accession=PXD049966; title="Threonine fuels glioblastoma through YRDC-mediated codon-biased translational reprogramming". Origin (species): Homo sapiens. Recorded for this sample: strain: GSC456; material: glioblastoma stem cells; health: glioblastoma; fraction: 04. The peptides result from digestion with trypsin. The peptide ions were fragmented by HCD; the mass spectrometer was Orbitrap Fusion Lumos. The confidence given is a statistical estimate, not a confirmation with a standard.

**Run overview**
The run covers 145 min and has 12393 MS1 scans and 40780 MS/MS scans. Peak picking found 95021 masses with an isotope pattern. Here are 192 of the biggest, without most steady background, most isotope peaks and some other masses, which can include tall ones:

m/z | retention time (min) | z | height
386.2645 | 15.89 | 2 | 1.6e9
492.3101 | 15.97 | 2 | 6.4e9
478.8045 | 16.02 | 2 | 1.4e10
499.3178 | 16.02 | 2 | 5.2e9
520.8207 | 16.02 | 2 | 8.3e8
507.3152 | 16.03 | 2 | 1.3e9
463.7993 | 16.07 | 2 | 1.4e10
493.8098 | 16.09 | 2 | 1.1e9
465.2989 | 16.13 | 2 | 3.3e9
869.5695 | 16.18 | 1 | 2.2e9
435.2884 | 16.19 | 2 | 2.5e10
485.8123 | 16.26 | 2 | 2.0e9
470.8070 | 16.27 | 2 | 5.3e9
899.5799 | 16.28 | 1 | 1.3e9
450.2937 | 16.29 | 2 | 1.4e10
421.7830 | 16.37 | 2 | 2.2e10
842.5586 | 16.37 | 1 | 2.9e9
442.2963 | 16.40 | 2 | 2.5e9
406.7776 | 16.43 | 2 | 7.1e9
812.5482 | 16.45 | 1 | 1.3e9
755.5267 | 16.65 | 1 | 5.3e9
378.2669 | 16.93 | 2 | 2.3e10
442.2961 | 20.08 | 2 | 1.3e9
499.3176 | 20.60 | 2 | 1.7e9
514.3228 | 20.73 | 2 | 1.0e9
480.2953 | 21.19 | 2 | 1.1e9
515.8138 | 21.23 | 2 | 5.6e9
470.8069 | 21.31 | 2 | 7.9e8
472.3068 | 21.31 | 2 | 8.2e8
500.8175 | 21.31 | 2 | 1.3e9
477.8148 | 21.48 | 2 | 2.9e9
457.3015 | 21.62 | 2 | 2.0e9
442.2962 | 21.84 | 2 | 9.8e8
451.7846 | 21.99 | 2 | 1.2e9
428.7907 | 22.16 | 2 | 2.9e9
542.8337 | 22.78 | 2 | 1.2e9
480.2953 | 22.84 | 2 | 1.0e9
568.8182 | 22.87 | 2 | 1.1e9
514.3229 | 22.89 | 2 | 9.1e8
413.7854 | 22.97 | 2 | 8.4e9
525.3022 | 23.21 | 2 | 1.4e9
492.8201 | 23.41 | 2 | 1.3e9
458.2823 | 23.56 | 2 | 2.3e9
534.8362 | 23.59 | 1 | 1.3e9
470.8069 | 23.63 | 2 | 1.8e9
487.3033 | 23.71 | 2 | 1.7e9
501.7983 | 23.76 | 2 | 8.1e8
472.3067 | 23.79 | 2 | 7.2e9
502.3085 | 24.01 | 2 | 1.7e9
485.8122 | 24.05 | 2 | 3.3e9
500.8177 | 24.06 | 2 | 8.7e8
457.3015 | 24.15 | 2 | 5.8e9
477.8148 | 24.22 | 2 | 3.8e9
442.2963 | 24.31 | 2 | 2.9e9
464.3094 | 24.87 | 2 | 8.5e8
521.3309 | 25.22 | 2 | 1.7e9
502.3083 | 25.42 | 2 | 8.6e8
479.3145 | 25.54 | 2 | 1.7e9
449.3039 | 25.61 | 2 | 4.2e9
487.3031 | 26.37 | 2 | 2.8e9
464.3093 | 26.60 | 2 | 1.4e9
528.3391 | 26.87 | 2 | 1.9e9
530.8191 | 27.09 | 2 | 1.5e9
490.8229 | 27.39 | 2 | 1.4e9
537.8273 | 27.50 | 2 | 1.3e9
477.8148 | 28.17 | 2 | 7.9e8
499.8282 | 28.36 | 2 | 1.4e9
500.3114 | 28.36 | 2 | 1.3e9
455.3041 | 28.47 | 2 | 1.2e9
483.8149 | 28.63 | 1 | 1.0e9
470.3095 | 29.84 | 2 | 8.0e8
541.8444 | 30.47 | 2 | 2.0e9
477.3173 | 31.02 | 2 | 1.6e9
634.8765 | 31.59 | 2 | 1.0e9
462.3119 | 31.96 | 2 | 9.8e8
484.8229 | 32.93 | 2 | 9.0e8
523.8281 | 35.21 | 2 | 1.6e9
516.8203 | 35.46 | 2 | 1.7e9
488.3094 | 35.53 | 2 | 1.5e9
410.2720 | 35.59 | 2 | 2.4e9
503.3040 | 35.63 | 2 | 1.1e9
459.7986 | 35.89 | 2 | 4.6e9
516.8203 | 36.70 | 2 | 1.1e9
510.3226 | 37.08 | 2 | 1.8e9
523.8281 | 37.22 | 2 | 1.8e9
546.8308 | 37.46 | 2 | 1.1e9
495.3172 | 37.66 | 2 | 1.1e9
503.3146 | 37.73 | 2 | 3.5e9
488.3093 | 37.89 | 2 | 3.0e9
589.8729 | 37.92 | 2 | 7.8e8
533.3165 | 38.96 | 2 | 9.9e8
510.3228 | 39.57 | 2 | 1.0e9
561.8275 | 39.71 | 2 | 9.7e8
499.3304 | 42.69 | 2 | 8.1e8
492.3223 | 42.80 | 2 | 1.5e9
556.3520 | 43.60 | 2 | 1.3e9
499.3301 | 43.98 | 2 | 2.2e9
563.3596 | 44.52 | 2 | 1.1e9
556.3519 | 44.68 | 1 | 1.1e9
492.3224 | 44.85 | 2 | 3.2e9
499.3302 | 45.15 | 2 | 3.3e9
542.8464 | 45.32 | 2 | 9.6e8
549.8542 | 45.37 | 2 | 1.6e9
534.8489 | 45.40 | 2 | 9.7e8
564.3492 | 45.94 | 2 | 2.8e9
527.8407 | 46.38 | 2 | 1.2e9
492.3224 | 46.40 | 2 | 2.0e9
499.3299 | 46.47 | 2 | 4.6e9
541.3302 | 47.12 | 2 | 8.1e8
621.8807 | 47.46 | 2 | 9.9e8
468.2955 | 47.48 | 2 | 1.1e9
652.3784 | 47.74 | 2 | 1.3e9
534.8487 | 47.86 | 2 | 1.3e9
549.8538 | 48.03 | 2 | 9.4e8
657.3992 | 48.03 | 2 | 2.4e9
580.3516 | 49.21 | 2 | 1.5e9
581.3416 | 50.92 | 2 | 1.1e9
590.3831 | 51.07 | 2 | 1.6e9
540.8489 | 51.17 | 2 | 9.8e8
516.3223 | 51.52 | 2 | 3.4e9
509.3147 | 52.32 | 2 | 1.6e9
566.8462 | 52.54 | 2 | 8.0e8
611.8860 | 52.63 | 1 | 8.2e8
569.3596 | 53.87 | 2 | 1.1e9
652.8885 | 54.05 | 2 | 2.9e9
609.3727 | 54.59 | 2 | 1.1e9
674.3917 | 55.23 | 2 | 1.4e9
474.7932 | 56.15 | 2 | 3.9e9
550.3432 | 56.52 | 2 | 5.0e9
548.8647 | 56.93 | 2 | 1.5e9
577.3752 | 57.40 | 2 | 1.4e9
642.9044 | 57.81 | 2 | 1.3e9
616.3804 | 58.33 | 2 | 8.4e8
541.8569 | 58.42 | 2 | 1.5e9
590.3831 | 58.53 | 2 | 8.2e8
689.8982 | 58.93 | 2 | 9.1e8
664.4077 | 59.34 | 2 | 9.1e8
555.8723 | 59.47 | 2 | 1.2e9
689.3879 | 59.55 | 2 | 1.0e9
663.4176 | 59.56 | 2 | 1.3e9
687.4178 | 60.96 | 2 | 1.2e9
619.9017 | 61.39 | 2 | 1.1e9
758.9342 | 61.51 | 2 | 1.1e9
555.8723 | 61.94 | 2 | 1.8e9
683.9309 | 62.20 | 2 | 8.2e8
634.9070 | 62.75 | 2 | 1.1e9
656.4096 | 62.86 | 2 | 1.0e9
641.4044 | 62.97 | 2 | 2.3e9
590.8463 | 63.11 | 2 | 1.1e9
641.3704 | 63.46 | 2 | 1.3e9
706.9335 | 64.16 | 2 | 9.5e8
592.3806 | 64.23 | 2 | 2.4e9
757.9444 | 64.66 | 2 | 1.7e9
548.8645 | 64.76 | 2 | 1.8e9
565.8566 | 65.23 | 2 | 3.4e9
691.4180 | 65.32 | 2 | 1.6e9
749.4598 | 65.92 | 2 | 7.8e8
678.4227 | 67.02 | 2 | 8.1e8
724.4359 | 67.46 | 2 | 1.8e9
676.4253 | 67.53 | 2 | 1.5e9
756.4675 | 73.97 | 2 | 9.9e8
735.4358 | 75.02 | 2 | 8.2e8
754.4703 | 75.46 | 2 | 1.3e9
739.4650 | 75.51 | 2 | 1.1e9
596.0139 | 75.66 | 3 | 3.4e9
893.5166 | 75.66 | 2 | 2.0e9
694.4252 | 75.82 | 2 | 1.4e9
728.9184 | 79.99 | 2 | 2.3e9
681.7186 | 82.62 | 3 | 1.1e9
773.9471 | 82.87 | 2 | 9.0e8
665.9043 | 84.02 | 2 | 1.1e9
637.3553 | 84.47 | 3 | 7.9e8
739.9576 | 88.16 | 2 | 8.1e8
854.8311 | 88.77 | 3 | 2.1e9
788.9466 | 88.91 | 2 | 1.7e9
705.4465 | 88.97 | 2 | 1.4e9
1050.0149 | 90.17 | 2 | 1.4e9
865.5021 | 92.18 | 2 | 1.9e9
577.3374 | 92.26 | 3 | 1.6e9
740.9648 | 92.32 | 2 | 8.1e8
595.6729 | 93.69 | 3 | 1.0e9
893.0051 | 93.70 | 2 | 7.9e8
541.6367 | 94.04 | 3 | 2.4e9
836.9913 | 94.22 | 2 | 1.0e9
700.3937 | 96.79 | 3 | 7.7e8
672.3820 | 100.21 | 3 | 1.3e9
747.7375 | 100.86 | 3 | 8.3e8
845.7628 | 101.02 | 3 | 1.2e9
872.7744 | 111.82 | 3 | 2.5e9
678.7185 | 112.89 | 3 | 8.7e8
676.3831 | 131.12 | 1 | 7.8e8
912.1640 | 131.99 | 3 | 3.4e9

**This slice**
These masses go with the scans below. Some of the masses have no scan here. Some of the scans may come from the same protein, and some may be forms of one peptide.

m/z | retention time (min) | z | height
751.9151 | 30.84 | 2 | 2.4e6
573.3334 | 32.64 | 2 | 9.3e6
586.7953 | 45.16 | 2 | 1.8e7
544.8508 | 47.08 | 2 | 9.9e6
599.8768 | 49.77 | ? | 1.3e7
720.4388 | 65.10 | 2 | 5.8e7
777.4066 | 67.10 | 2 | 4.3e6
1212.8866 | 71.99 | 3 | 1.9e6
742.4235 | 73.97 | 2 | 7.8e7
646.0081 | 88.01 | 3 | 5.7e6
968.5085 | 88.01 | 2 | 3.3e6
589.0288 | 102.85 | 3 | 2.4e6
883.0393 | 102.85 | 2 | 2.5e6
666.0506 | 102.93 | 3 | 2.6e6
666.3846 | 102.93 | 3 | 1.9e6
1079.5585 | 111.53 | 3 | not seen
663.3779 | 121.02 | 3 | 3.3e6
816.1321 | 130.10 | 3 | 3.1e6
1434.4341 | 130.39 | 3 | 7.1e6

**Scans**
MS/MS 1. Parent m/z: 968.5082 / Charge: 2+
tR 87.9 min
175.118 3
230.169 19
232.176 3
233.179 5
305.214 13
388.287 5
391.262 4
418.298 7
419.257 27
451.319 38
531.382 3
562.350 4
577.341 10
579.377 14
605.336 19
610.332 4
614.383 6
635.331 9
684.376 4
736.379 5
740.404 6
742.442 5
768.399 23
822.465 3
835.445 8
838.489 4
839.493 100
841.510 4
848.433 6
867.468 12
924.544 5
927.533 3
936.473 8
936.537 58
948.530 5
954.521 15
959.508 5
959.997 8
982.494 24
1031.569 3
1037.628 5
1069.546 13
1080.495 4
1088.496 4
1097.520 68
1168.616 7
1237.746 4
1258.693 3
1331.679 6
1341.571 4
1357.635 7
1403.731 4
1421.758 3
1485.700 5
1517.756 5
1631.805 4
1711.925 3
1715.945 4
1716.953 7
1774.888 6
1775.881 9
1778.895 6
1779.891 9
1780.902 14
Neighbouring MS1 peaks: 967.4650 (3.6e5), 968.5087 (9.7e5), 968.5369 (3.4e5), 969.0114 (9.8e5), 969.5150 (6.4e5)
Best candidate: [+304.2071]-NWYVDDPYQK[+304.2071] (confidence 0.99)
Matched peaks: 305.214 -> whole tag, 391.262 -> a1+, 419.257 -> b1+, 451.319 -> y1+, 562.350 -> y2-NH3+, 577.341 -> a2+, 579.377 -> y2+, 605.336 -> b2+, 740.404 -> a3+, 742.442 -> y3+, 768.399 -> b3+, 822.465 -> y4-NH3+, 839.493 -> y4+, 867.468 -> b4+, 954.521 -> y5+, 959.508 -> precursor-H2O++, 959.997 -> precursor-NH3++, 982.494 -> b5+, 1069.546 -> y6+, 1080.495 -> b6-NH3+, 1097.520 -> b6+, 1168.616 -> y7+, 1331.679 -> y8+, 1357.635 -> b8+, 1485.700 -> b9+, 1517.756 -> y9+
Likely also present: [+304.2071]-SQDTVLM[+15.9949]NLYK[+304.2071] (2+, m/z 968.54): 614.383 -> y2+, 635.331 -> b3+, 736.379 -> b4+, 835.445 -> b5+, 841.510 -> y4+, 948.530 -> b6+

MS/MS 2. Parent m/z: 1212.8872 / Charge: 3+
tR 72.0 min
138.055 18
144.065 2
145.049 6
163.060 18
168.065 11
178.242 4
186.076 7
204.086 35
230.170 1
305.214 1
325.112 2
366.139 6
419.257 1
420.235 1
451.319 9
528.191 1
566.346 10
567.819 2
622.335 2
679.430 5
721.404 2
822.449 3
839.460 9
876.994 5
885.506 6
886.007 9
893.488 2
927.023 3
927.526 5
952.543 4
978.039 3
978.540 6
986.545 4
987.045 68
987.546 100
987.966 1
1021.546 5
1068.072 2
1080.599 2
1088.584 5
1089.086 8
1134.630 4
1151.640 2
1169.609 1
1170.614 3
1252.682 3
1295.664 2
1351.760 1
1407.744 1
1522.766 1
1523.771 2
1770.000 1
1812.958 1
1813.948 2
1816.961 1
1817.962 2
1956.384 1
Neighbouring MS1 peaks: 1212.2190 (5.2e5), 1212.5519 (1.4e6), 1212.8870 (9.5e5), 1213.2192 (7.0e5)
Best candidate: [+304.2071]-N[+1864.6342]VTAQIC[+57.0215]IDK[+304.2071] as its M+2 isotope (confidence 0.90)
Matched peaks: 138.055 -> HexNAc fragment oxonium, 144.065 -> HexNAc fragment oxonium, 168.065 -> HexNAc-2H2O oxonium, 186.076 -> HexNAc-H2O oxonium, 204.086 -> HexNAc oxonium, 305.214 -> whole tag, 366.139 -> HexHexNAc oxonium, 419.257 -> b1+, 420.235 -> y4++, 451.319 -> y1+, 528.191 -> Hex2HexNAc oxonium, 566.346 -> y2+, 679.430 -> y3+, 839.460 -> y4+, 885.506 -> Y0++, 886.007 -> Y0++ 13C, 952.543 -> y5+, 987.045 -> Y1++, 987.546 -> Y1++ 13C, 1080.599 -> y6+, 1088.584 -> Y2++, 1089.086 -> Y2++ 13C, 1151.640 -> y7+, 1169.609 -> Y3++, 1252.682 -> y8+, 1351.760 -> y9+, 1770.000 -> Y0+

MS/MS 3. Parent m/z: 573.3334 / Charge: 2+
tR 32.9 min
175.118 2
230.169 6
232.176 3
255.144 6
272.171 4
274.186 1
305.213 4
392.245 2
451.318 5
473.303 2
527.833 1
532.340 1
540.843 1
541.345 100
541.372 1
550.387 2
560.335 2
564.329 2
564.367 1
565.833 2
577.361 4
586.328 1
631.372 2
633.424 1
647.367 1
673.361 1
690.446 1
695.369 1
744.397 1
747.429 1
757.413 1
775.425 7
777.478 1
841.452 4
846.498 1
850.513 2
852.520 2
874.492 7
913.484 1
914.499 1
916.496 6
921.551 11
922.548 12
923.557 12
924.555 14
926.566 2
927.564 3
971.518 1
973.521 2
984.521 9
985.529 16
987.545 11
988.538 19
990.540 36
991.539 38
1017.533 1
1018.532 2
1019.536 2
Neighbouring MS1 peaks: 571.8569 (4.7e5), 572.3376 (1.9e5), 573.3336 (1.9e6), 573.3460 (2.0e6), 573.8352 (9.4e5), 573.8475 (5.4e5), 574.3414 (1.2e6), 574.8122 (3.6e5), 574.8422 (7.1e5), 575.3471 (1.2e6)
Best candidate: [+304.2071]-PASSQVPR (confidence 0.90)
Matched peaks: 175.118 -> y1+, 255.144 -> y2-NH3+, 272.171 -> y2+, 305.213 -> whole tag, 473.303 -> b2+, 532.340 -> a3+, 560.335 -> b3+, 564.329 -> precursor-H2O++, 586.328 -> y5+, 647.367 -> b4+, 673.361 -> y6+, 744.397 -> y7+, 747.429 -> a5+, 757.413 -> b5-H2O+, 775.425 -> b5+, 846.498 -> a6+, 874.492 -> b6+

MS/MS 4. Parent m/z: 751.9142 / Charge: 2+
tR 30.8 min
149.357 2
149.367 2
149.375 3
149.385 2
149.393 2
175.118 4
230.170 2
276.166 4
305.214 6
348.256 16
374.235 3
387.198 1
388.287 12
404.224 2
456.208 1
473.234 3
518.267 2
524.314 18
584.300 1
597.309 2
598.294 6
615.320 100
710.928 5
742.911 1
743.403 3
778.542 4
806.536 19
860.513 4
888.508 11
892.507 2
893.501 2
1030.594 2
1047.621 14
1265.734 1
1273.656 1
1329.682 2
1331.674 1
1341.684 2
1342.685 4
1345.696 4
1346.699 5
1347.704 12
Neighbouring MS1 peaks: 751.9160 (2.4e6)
Best candidate: [+304.2071]-C[+47.9847]K[+304.2071]PNQTR (confidence 0.90)
Matched peaks: 175.118 -> y1+, 276.166 -> y2+, 305.214 -> whole tag, 387.198 -> y3-NH3+, 404.224 -> y3+, 456.208 -> b1+, 518.267 -> y4+, 524.314 -> y6++, 597.309 -> y5-H2O+, 598.294 -> y5-NH3+, 615.320 -> y5+, 742.911 -> precursor-H2O++, 743.403 -> precursor-NH3++, 860.513 -> a2+, 888.508 -> b2+, 1030.594 -> y6-NH3+, 1047.621 -> y6+

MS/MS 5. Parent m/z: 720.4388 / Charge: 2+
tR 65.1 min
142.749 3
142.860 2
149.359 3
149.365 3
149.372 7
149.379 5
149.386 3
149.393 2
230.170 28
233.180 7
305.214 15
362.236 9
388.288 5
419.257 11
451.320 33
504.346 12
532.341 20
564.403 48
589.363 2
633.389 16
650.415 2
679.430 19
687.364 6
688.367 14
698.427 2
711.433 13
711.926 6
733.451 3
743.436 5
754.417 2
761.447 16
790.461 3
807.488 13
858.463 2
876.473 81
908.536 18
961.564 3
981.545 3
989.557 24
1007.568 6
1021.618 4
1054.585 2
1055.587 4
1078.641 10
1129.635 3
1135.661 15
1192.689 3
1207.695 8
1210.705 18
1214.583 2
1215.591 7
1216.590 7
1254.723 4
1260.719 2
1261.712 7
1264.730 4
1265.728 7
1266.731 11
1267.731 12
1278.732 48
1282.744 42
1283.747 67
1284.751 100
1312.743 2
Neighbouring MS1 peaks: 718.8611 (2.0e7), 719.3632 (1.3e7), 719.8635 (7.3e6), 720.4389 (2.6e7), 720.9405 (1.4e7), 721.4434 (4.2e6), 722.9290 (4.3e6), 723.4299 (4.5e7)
Best candidate: [+304.2071]-GGLTQDLK[+304.2071] (confidence 0.99)
Matched peaks: 305.214 -> whole tag, 362.236 -> b1+, 419.257 -> b2+, 451.320 -> y1+, 504.346 -> a3+, 532.341 -> b3+, 564.403 -> y2+, 633.389 -> b4+, 679.430 -> y3+, 711.433 -> precursor-H2O++, 711.926 -> precursor-NH3++, 733.451 -> a5+, 743.436 -> b5-H2O+, 761.447 -> b5+, 790.461 -> y4-NH3+, 807.488 -> y4+, 858.463 -> b6-H2O+, 876.473 -> b6+, 908.536 -> y5+, 961.564 -> a7+, 989.557 -> b7+, 1021.618 -> y6+, 1078.641 -> y7+

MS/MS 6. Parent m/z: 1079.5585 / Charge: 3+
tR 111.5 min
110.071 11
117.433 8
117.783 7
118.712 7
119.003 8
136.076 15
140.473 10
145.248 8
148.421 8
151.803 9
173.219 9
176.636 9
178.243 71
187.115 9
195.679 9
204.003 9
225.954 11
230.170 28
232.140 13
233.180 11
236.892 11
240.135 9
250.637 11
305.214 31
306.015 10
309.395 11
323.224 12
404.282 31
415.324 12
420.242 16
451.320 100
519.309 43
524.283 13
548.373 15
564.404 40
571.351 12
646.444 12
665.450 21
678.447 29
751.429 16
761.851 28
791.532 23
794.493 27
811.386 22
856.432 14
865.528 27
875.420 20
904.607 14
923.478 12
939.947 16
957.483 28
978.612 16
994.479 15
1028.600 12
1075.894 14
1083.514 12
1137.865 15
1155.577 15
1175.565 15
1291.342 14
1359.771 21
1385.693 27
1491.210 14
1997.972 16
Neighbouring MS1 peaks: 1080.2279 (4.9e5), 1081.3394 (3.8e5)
Best candidate: [+304.2071]-DVYSSTPTHDDVQQSFFLAETLK[+304.2071] (confidence 0.99)
Matched peaks: 110.071 -> Imm-H, 136.076 -> Imm-Y, 305.214 -> whole tag, 420.242 -> b1+, 451.320 -> y1+, 519.309 -> b2+, 564.404 -> y2+, 665.450 -> y3+, 761.851 -> b11++, 794.493 -> y4+, 811.386 -> b12++, 856.432 -> b5+, 865.528 -> y5+, 875.420 -> b13++, 957.483 -> b6+, 978.612 -> y6+, 1155.577 -> b8+, 1359.771 -> y9+

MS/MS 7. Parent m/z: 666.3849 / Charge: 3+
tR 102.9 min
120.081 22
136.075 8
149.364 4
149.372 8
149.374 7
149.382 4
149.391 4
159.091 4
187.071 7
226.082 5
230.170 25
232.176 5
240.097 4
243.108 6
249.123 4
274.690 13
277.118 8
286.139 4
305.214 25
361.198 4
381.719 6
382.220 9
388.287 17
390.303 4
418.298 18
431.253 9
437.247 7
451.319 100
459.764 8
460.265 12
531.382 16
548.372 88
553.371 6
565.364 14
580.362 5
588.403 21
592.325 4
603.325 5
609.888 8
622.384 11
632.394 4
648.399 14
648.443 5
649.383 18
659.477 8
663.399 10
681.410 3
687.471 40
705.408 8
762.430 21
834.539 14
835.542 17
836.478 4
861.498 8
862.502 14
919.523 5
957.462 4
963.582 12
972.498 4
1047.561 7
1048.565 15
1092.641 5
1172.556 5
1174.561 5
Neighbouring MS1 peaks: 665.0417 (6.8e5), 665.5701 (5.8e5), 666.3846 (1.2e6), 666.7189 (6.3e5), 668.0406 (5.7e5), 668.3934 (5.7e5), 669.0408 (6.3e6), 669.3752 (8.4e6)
Best candidate: [+304.2071]-LLGVFEQNQDPK[+304.2071] as its M+1 isotope (confidence 0.99)
Matched peaks: 120.081 -> Imm-F, 243.108 -> internal QN, 249.123 -> internal FE-CO, 274.690 -> y2++, 277.118 -> internal FE, 305.214 -> whole tag, 390.303 -> a1+, 418.298 -> b1+, 451.319 -> y1+, 531.382 -> b2+, 548.372 -> y2+, 588.403 -> b3+, 659.477 -> a4+, 663.399 -> y3+, 687.471 -> b4+, 834.539 -> b5+, 835.542 -> b5+ 13C, 963.582 -> b6+

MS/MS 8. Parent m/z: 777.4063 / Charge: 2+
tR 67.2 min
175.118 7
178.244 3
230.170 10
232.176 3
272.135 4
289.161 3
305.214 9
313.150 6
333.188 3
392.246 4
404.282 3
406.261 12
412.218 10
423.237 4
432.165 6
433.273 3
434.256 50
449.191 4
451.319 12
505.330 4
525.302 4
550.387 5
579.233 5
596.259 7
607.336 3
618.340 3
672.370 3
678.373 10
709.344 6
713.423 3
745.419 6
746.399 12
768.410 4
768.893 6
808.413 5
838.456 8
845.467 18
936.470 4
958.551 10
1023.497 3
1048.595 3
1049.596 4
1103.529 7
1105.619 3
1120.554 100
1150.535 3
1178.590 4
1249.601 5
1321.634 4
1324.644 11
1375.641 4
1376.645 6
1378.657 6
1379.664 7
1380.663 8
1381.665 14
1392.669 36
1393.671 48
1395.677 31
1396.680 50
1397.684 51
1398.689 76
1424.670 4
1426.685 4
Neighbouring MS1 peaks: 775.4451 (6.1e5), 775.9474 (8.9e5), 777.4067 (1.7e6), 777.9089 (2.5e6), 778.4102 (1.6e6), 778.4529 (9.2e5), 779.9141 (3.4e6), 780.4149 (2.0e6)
Best candidate: [+304.2071]-EPSQVIFC[+57.0215]NR (confidence 0.99)
Matched peaks: 175.118 -> y1+, 272.135 -> y2-NH3+, 289.161 -> y2+, 305.214 -> whole tag, 313.150 -> internal PSQ, 406.261 -> a1+, 412.218 -> internal PSQV, 432.165 -> y3-NH3+, 434.256 -> b1+, 449.191 -> y3+, 525.302 -> internal PSQVI, 579.233 -> y4-NH3+, 596.259 -> y4+, 618.340 -> b3+, 672.370 -> internal PSQVIF, 709.344 -> y5+, 746.399 -> b4+, 768.893 -> precursor-NH3++, 808.413 -> y6+, 845.467 -> b5+, 936.470 -> y7+, 958.551 -> b6+, 1023.497 -> y8+, 1103.529 -> y9-NH3+, 1105.619 -> b7+, 1120.554 -> y9+

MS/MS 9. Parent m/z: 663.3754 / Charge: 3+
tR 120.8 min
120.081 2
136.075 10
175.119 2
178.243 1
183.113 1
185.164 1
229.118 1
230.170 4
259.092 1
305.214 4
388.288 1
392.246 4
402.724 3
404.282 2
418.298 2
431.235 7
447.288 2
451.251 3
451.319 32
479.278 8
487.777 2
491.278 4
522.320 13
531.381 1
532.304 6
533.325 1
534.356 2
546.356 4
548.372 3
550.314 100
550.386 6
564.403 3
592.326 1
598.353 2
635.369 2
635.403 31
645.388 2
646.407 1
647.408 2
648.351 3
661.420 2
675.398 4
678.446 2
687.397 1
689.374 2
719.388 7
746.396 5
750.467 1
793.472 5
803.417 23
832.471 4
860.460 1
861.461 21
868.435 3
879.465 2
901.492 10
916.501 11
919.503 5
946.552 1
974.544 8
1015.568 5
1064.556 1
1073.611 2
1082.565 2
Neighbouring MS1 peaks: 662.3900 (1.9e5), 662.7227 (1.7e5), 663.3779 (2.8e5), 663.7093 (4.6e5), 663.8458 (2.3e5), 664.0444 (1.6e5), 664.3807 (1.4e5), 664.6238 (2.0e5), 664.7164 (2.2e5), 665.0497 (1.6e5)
Best candidate: [+304.2071]-VEDALSYLDQVK[+304.2071] (confidence 0.99)
Matched peaks: 136.075 -> Imm-Y, 305.214 -> whole tag, 404.282 -> b1+, 451.319 -> y1+, 533.325 -> b2+, 550.386 -> y2+, 635.369 -> y8++, 648.351 -> b3+, 661.420 -> y3-NH3+, 678.446 -> y3+, 719.388 -> b4+, 793.472 -> y4+, 832.471 -> b5+, 901.492 -> b6-H2O+, 919.503 -> b6+, 1064.556 -> b7-H2O+, 1082.565 -> b7+

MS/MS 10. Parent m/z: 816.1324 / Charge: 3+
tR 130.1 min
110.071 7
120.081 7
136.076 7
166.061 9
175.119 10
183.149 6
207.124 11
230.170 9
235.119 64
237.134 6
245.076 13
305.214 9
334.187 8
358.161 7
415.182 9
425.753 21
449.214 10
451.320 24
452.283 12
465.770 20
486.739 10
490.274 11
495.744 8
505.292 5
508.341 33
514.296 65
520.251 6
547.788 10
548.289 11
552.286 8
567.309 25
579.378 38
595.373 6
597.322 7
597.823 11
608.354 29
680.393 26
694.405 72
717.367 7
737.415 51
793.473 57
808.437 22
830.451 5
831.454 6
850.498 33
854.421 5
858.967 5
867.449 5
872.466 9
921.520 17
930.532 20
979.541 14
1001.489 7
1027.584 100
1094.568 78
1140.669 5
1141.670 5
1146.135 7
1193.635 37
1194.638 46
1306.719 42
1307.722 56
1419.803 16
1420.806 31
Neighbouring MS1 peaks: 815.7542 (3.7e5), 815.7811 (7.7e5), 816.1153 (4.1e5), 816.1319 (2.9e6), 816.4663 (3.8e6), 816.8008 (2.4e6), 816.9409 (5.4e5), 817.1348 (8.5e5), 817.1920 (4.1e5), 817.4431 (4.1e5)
Best candidate: [+304.2071]-FDLGLEDVLIPHVDAGK[+304.2071] (confidence 0.99)
Matched peaks: 110.071 -> Imm-H, 120.081 -> Imm-F, 207.124 -> internal PH-CO, 235.119 -> internal PH, 237.134 -> internal HV, 245.076 -> internal ED, 305.214 -> whole tag, 334.187 -> internal PHV, 358.161 -> internal LED, 415.182 -> internal GLED, 449.214 -> internal PHVD, 451.320 -> y1+, 452.283 -> b1+, 465.770 -> y6++, 505.292 -> y7-H2O++, 508.341 -> y2+, 514.296 -> y7++, 520.251 -> internal PHVDA, 567.309 -> b2+, 579.378 -> y3+, 680.393 -> b3+, 694.405 -> y4+, 737.415 -> b4+, 793.473 -> y5+, 850.498 -> b5+, 930.532 -> y6+, 979.541 -> b6+, 1027.584 -> y7+, 1094.568 -> b7+, 1140.669 -> y8+, 1141.670 -> y8+ 13C, 1193.635 -> b8+, 1194.638 -> b8+ 13C, 1306.719 -> b9+, 1307.722 -> b9+ 13C, 1419.803 -> b10+
Likely also present: [+304.2071]-TSTVDLPIENQLLWQIDR (3+, m/z 815.78): 175.119 -> y1+, 717.367 -> y5+, 808.437 -> b5+, 830.451 -> y6+, 921.520 -> b6+

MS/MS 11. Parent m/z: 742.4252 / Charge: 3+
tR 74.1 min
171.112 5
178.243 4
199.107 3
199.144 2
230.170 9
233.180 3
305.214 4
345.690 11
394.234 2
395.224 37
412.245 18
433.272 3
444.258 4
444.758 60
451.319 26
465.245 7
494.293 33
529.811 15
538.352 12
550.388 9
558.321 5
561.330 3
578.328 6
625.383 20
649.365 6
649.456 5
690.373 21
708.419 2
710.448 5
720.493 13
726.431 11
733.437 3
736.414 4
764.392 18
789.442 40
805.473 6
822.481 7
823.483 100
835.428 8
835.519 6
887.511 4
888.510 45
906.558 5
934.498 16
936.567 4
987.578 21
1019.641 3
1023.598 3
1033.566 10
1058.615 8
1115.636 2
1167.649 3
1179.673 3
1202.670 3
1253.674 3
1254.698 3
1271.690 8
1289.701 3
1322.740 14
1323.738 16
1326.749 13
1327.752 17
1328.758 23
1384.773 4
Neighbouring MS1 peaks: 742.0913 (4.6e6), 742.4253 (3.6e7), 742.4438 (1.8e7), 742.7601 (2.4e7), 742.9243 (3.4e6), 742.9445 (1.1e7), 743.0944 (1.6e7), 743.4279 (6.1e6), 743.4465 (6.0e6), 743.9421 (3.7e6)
Best candidate: [+304.2071]-QQEVVVAGSSLPTSSK[+304.2071] (confidence 0.99)
Matched peaks: 171.112 -> internal VA, 199.107 -> internal PT, 199.144 -> internal VV, 305.214 -> whole tag, 412.245 -> y5++, 433.272 -> b1+, 451.319 -> y1+, 538.352 -> y2+, 561.330 -> b2+, 625.383 -> y3+, 690.373 -> b3+, 708.419 -> y4-H2O+, 726.431 -> y4+, 789.442 -> b4+, 805.473 -> y5-H2O+, 823.483 -> y5+, 888.510 -> b5+, 936.567 -> y6+, 987.578 -> b6+, 1023.598 -> y7+, 1058.615 -> b7+, 1115.636 -> b8+, 1167.649 -> y9+, 1202.670 -> b9+, 1271.690 -> b10-H2O+, 1289.701 -> b10+, 1384.773 -> b11-H2O+

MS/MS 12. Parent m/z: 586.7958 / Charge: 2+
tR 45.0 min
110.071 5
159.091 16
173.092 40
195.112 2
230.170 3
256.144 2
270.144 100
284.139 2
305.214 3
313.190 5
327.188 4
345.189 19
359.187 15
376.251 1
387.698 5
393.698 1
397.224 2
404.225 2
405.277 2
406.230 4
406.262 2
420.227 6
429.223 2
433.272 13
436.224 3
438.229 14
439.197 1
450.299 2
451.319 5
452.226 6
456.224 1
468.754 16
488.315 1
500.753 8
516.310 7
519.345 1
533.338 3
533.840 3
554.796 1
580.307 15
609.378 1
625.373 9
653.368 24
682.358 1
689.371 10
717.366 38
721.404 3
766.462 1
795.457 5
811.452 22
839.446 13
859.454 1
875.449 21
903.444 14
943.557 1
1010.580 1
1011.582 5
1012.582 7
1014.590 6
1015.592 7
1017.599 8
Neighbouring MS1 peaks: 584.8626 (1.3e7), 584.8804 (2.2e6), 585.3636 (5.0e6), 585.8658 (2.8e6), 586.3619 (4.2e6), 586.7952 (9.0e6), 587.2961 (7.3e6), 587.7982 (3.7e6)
Best candidate: [+304.2071]-QM[+15.9949]HWPPG (confidence 0.95)
Matched peaks: 110.071 -> Imm-H, 159.091 -> Imm-W, 173.092 -> y2+, 195.112 -> internal PP, 256.144 -> internal WP-CO, 270.144 -> y3+, 284.139 -> internal WP, 305.214 -> whole tag, 405.277 -> a1+, 433.272 -> b1+, 452.226 -> b4++, 456.224 -> y4+, 500.753 -> b5++, 516.310 -> b2-CH4SO+, 554.796 -> precursor-CH4SO++, 580.307 -> b2+, 653.368 -> b3-CH4SO+, 689.371 -> a3+, 717.366 -> b3+, 839.446 -> b4-CH4SO+, 875.449 -> a4+, 903.444 -> b4+

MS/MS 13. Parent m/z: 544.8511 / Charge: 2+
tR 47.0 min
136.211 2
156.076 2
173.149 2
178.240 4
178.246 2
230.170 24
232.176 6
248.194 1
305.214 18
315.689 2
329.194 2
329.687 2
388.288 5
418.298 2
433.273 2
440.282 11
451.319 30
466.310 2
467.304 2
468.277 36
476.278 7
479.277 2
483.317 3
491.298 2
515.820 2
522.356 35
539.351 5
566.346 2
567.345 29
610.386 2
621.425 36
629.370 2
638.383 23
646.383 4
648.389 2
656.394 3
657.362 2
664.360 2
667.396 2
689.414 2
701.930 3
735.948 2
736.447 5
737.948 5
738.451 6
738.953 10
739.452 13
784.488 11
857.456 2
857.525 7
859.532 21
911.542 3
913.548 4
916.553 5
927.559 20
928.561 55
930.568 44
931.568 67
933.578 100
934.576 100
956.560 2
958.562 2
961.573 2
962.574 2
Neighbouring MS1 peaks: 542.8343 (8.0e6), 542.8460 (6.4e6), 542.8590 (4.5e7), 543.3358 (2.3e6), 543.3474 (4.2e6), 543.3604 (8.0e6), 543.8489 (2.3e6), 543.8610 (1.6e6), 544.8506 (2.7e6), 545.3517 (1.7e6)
Best candidate: no reliable match

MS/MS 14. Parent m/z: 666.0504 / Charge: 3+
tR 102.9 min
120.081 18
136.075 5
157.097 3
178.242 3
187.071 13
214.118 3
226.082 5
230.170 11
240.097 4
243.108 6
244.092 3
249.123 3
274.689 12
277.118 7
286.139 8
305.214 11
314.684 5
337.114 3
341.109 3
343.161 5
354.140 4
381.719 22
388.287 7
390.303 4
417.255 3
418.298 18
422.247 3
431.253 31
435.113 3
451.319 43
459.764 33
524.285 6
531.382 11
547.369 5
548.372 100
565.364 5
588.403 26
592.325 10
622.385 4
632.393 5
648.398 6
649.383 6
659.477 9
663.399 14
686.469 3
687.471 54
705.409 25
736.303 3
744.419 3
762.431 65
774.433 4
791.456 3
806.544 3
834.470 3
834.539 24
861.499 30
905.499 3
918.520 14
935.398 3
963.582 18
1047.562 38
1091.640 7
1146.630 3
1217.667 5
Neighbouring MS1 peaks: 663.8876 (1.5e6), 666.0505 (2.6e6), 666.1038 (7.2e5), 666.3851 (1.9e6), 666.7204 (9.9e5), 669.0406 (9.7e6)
Best candidate: [+304.2071]-LLGVFEQNQDPK[+304.2071] (confidence 0.99)
Matched peaks: 120.081 -> Imm-F, 157.097 -> internal GV, 243.108 -> internal QN, 244.092 -> internal QD, 249.123 -> internal FE-CO, 274.689 -> y2++, 277.118 -> internal FE, 305.214 -> whole tag, 390.303 -> a1+, 418.298 -> b1+, 451.319 -> y1+, 531.382 -> b2+, 548.372 -> y2+, 588.403 -> b3+, 659.477 -> a4+, 663.399 -> y3+, 687.471 -> b4+, 774.433 -> y4-NH3+, 791.456 -> y4+, 806.544 -> a5+, 834.539 -> b5+, 905.499 -> y5+, 963.582 -> b6+, 1091.640 -> b7+

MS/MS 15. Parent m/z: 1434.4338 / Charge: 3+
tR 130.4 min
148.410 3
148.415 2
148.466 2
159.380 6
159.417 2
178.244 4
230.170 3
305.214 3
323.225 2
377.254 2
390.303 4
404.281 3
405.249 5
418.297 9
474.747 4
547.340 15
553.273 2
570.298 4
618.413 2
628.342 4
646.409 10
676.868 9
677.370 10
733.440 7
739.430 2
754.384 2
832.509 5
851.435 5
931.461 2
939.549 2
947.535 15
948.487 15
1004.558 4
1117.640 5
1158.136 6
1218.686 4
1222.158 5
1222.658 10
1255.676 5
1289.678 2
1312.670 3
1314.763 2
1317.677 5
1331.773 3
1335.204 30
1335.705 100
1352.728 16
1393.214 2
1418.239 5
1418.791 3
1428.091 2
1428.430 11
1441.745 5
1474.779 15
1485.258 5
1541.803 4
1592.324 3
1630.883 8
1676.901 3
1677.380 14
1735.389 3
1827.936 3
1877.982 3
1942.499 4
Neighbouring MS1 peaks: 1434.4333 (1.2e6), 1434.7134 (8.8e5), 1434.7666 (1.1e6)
Best candidate: [+304.2071]-LEVSVDGLTLSPDPEERPGAEGAPLLPPPLPPPSPPGSGR as its M+2 isotope (confidence 0.99)
Matched peaks: 305.214 -> whole tag, 390.303 -> a1+, 405.249 -> internal LPPP, 418.297 -> b1+, 474.747 -> y10++, 547.340 -> b2+, 553.273 -> y6-NH3+, 570.298 -> y6+, 618.413 -> a3+, 628.342 -> y13++, 646.409 -> b3+, 676.868 -> y14++, 677.370 -> y14++ 13C, 733.440 -> b4+, 754.384 -> y8+, 832.509 -> b5+, 851.435 -> y9+, 931.461 -> y10-NH3+, 947.535 -> b6+, 948.487 -> y10+, 1004.558 -> b7+, 1117.640 -> b8+, 1218.686 -> b9+, 1222.158 -> y25++, 1222.658 -> y25++ 13C, 1255.676 -> y13+, 1312.670 -> b23++, 1331.773 -> b10+, 1335.204 -> y27++, 1335.705 -> y14-NH3+, 1352.728 -> y14+, 1418.791 -> b11+, 1428.091 -> precursor-NH3+++, 1428.430 -> precursor-NH3+++ 13C, 1630.883 -> b13+

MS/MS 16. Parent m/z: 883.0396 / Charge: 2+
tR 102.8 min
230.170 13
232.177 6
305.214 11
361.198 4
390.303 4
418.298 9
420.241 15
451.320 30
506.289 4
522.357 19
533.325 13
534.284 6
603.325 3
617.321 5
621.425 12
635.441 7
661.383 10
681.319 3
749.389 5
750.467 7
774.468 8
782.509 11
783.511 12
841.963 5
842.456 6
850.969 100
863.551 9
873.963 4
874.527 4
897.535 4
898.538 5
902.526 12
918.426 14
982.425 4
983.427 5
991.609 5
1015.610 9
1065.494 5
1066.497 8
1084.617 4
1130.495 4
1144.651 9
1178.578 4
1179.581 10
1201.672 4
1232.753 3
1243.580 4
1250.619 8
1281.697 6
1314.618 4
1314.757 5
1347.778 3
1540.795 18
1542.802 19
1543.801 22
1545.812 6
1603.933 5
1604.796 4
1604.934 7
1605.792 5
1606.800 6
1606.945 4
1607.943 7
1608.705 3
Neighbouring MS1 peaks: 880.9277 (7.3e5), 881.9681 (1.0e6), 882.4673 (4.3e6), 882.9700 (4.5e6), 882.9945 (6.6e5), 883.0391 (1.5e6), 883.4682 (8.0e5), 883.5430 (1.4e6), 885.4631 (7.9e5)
Best candidate: [+304.2071]-LDQLQLEGLK[+304.2071] (confidence 0.99)
Matched peaks: 305.214 -> whole tag, 390.303 -> a1+, 418.298 -> b1+, 451.320 -> y1+, 533.325 -> b2+, 621.425 -> y3+, 661.383 -> b3+, 750.467 -> y4+, 774.468 -> b4+, 863.551 -> y5+, 874.527 -> precursor-NH3++, 902.526 -> b5+, 991.609 -> y6+, 1015.610 -> b6+, 1144.651 -> b7+, 1201.672 -> b8+, 1232.753 -> y8+, 1314.757 -> b9+, 1347.778 -> y9+

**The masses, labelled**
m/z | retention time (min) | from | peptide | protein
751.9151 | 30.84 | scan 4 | [+304.2071]-C[+47.9847]K[+304.2071]PNQTR | NUDT10 (or a close relative)
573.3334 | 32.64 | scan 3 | [+304.2071]-PASSQVPR | -
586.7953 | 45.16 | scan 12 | [+304.2071]-QM[+15.9949]HWPPG | HINT1
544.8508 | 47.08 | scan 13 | unknown | -
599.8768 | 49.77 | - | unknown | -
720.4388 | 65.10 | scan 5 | [+304.2071]-GGLTQDLK[+304.2071] | COA7
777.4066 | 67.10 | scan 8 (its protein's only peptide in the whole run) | [+304.2071]-EPSQVIFC[+57.0215]NR | VHL (rests on one peptide)
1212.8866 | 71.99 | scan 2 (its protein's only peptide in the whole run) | [+304.2071]-N[+1864.6342]VTAQIC[+57.0215]IDK[+304.2071] as its M+2 isotope | COL6A1 (rests on one peptide)
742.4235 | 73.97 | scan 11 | [+304.2071]-QQEVVVAGSSLPTSSK[+304.2071] | ACBD3
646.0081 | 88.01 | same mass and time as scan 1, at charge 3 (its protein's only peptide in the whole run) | [+304.2071]-NWYVDDPYQK[+304.2071] | MRPL35 (rests on one peptide)
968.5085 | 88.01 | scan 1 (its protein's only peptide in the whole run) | [+304.2071]-NWYVDDPYQK[+304.2071] | MRPL35 (rests on one peptide)
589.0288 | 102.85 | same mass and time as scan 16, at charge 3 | [+304.2071]-LDQLQLEGLK[+304.2071] | PNPLA8
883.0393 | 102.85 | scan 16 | [+304.2071]-LDQLQLEGLK[+304.2071] | PNPLA8
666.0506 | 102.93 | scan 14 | [+304.2071]-LLGVFEQNQDPK[+304.2071] | NUDT10
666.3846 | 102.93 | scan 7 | [+304.2071]-LLGVFEQNQDPK[+304.2071] as its M+1 isotope | NUDT10
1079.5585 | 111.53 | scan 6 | [+304.2071]-DVYSSTPTHDDVQQSFFLAETLK[+304.2071] | MAN1A2
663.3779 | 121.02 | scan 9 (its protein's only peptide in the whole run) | [+304.2071]-VEDALSYLDQVK[+304.2071] | SIN3A (rests on one peptide)
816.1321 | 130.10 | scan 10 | [+304.2071]-FDLGLEDVLIPHVDAGK[+304.2071] | MAN1A2
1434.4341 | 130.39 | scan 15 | [+304.2071]-LEVSVDGLTLSPDPEERPGAEGAPLLPPPLPPPSPPGSGR as its M+2 isotope | ACBD3

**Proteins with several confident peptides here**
- Scans 4, 7 and 14: 2 peptides of Diphosphoinositol polyphosphate phosphohydrolase 3-alpha (NUDT10, Q8NFP7). These scans cover residues 3-9 and 79-90 of its 164 residues. 1 of the peptides could also come from a close relative.
- Scans 6 and 10: 2 peptides of Mannosyl-oligosaccharide 1,2-alpha-mannosidase IB (MAN1A2, O60476). These scans cover residues 66-82 and 576-598 of its 641 residues.
- Scans 11 and 15: 2 peptides of Golgi resident protein GCP60 (ACBD3, Q9H3P7). These scans cover residues 10-49 and 307-322 of its 528 residues.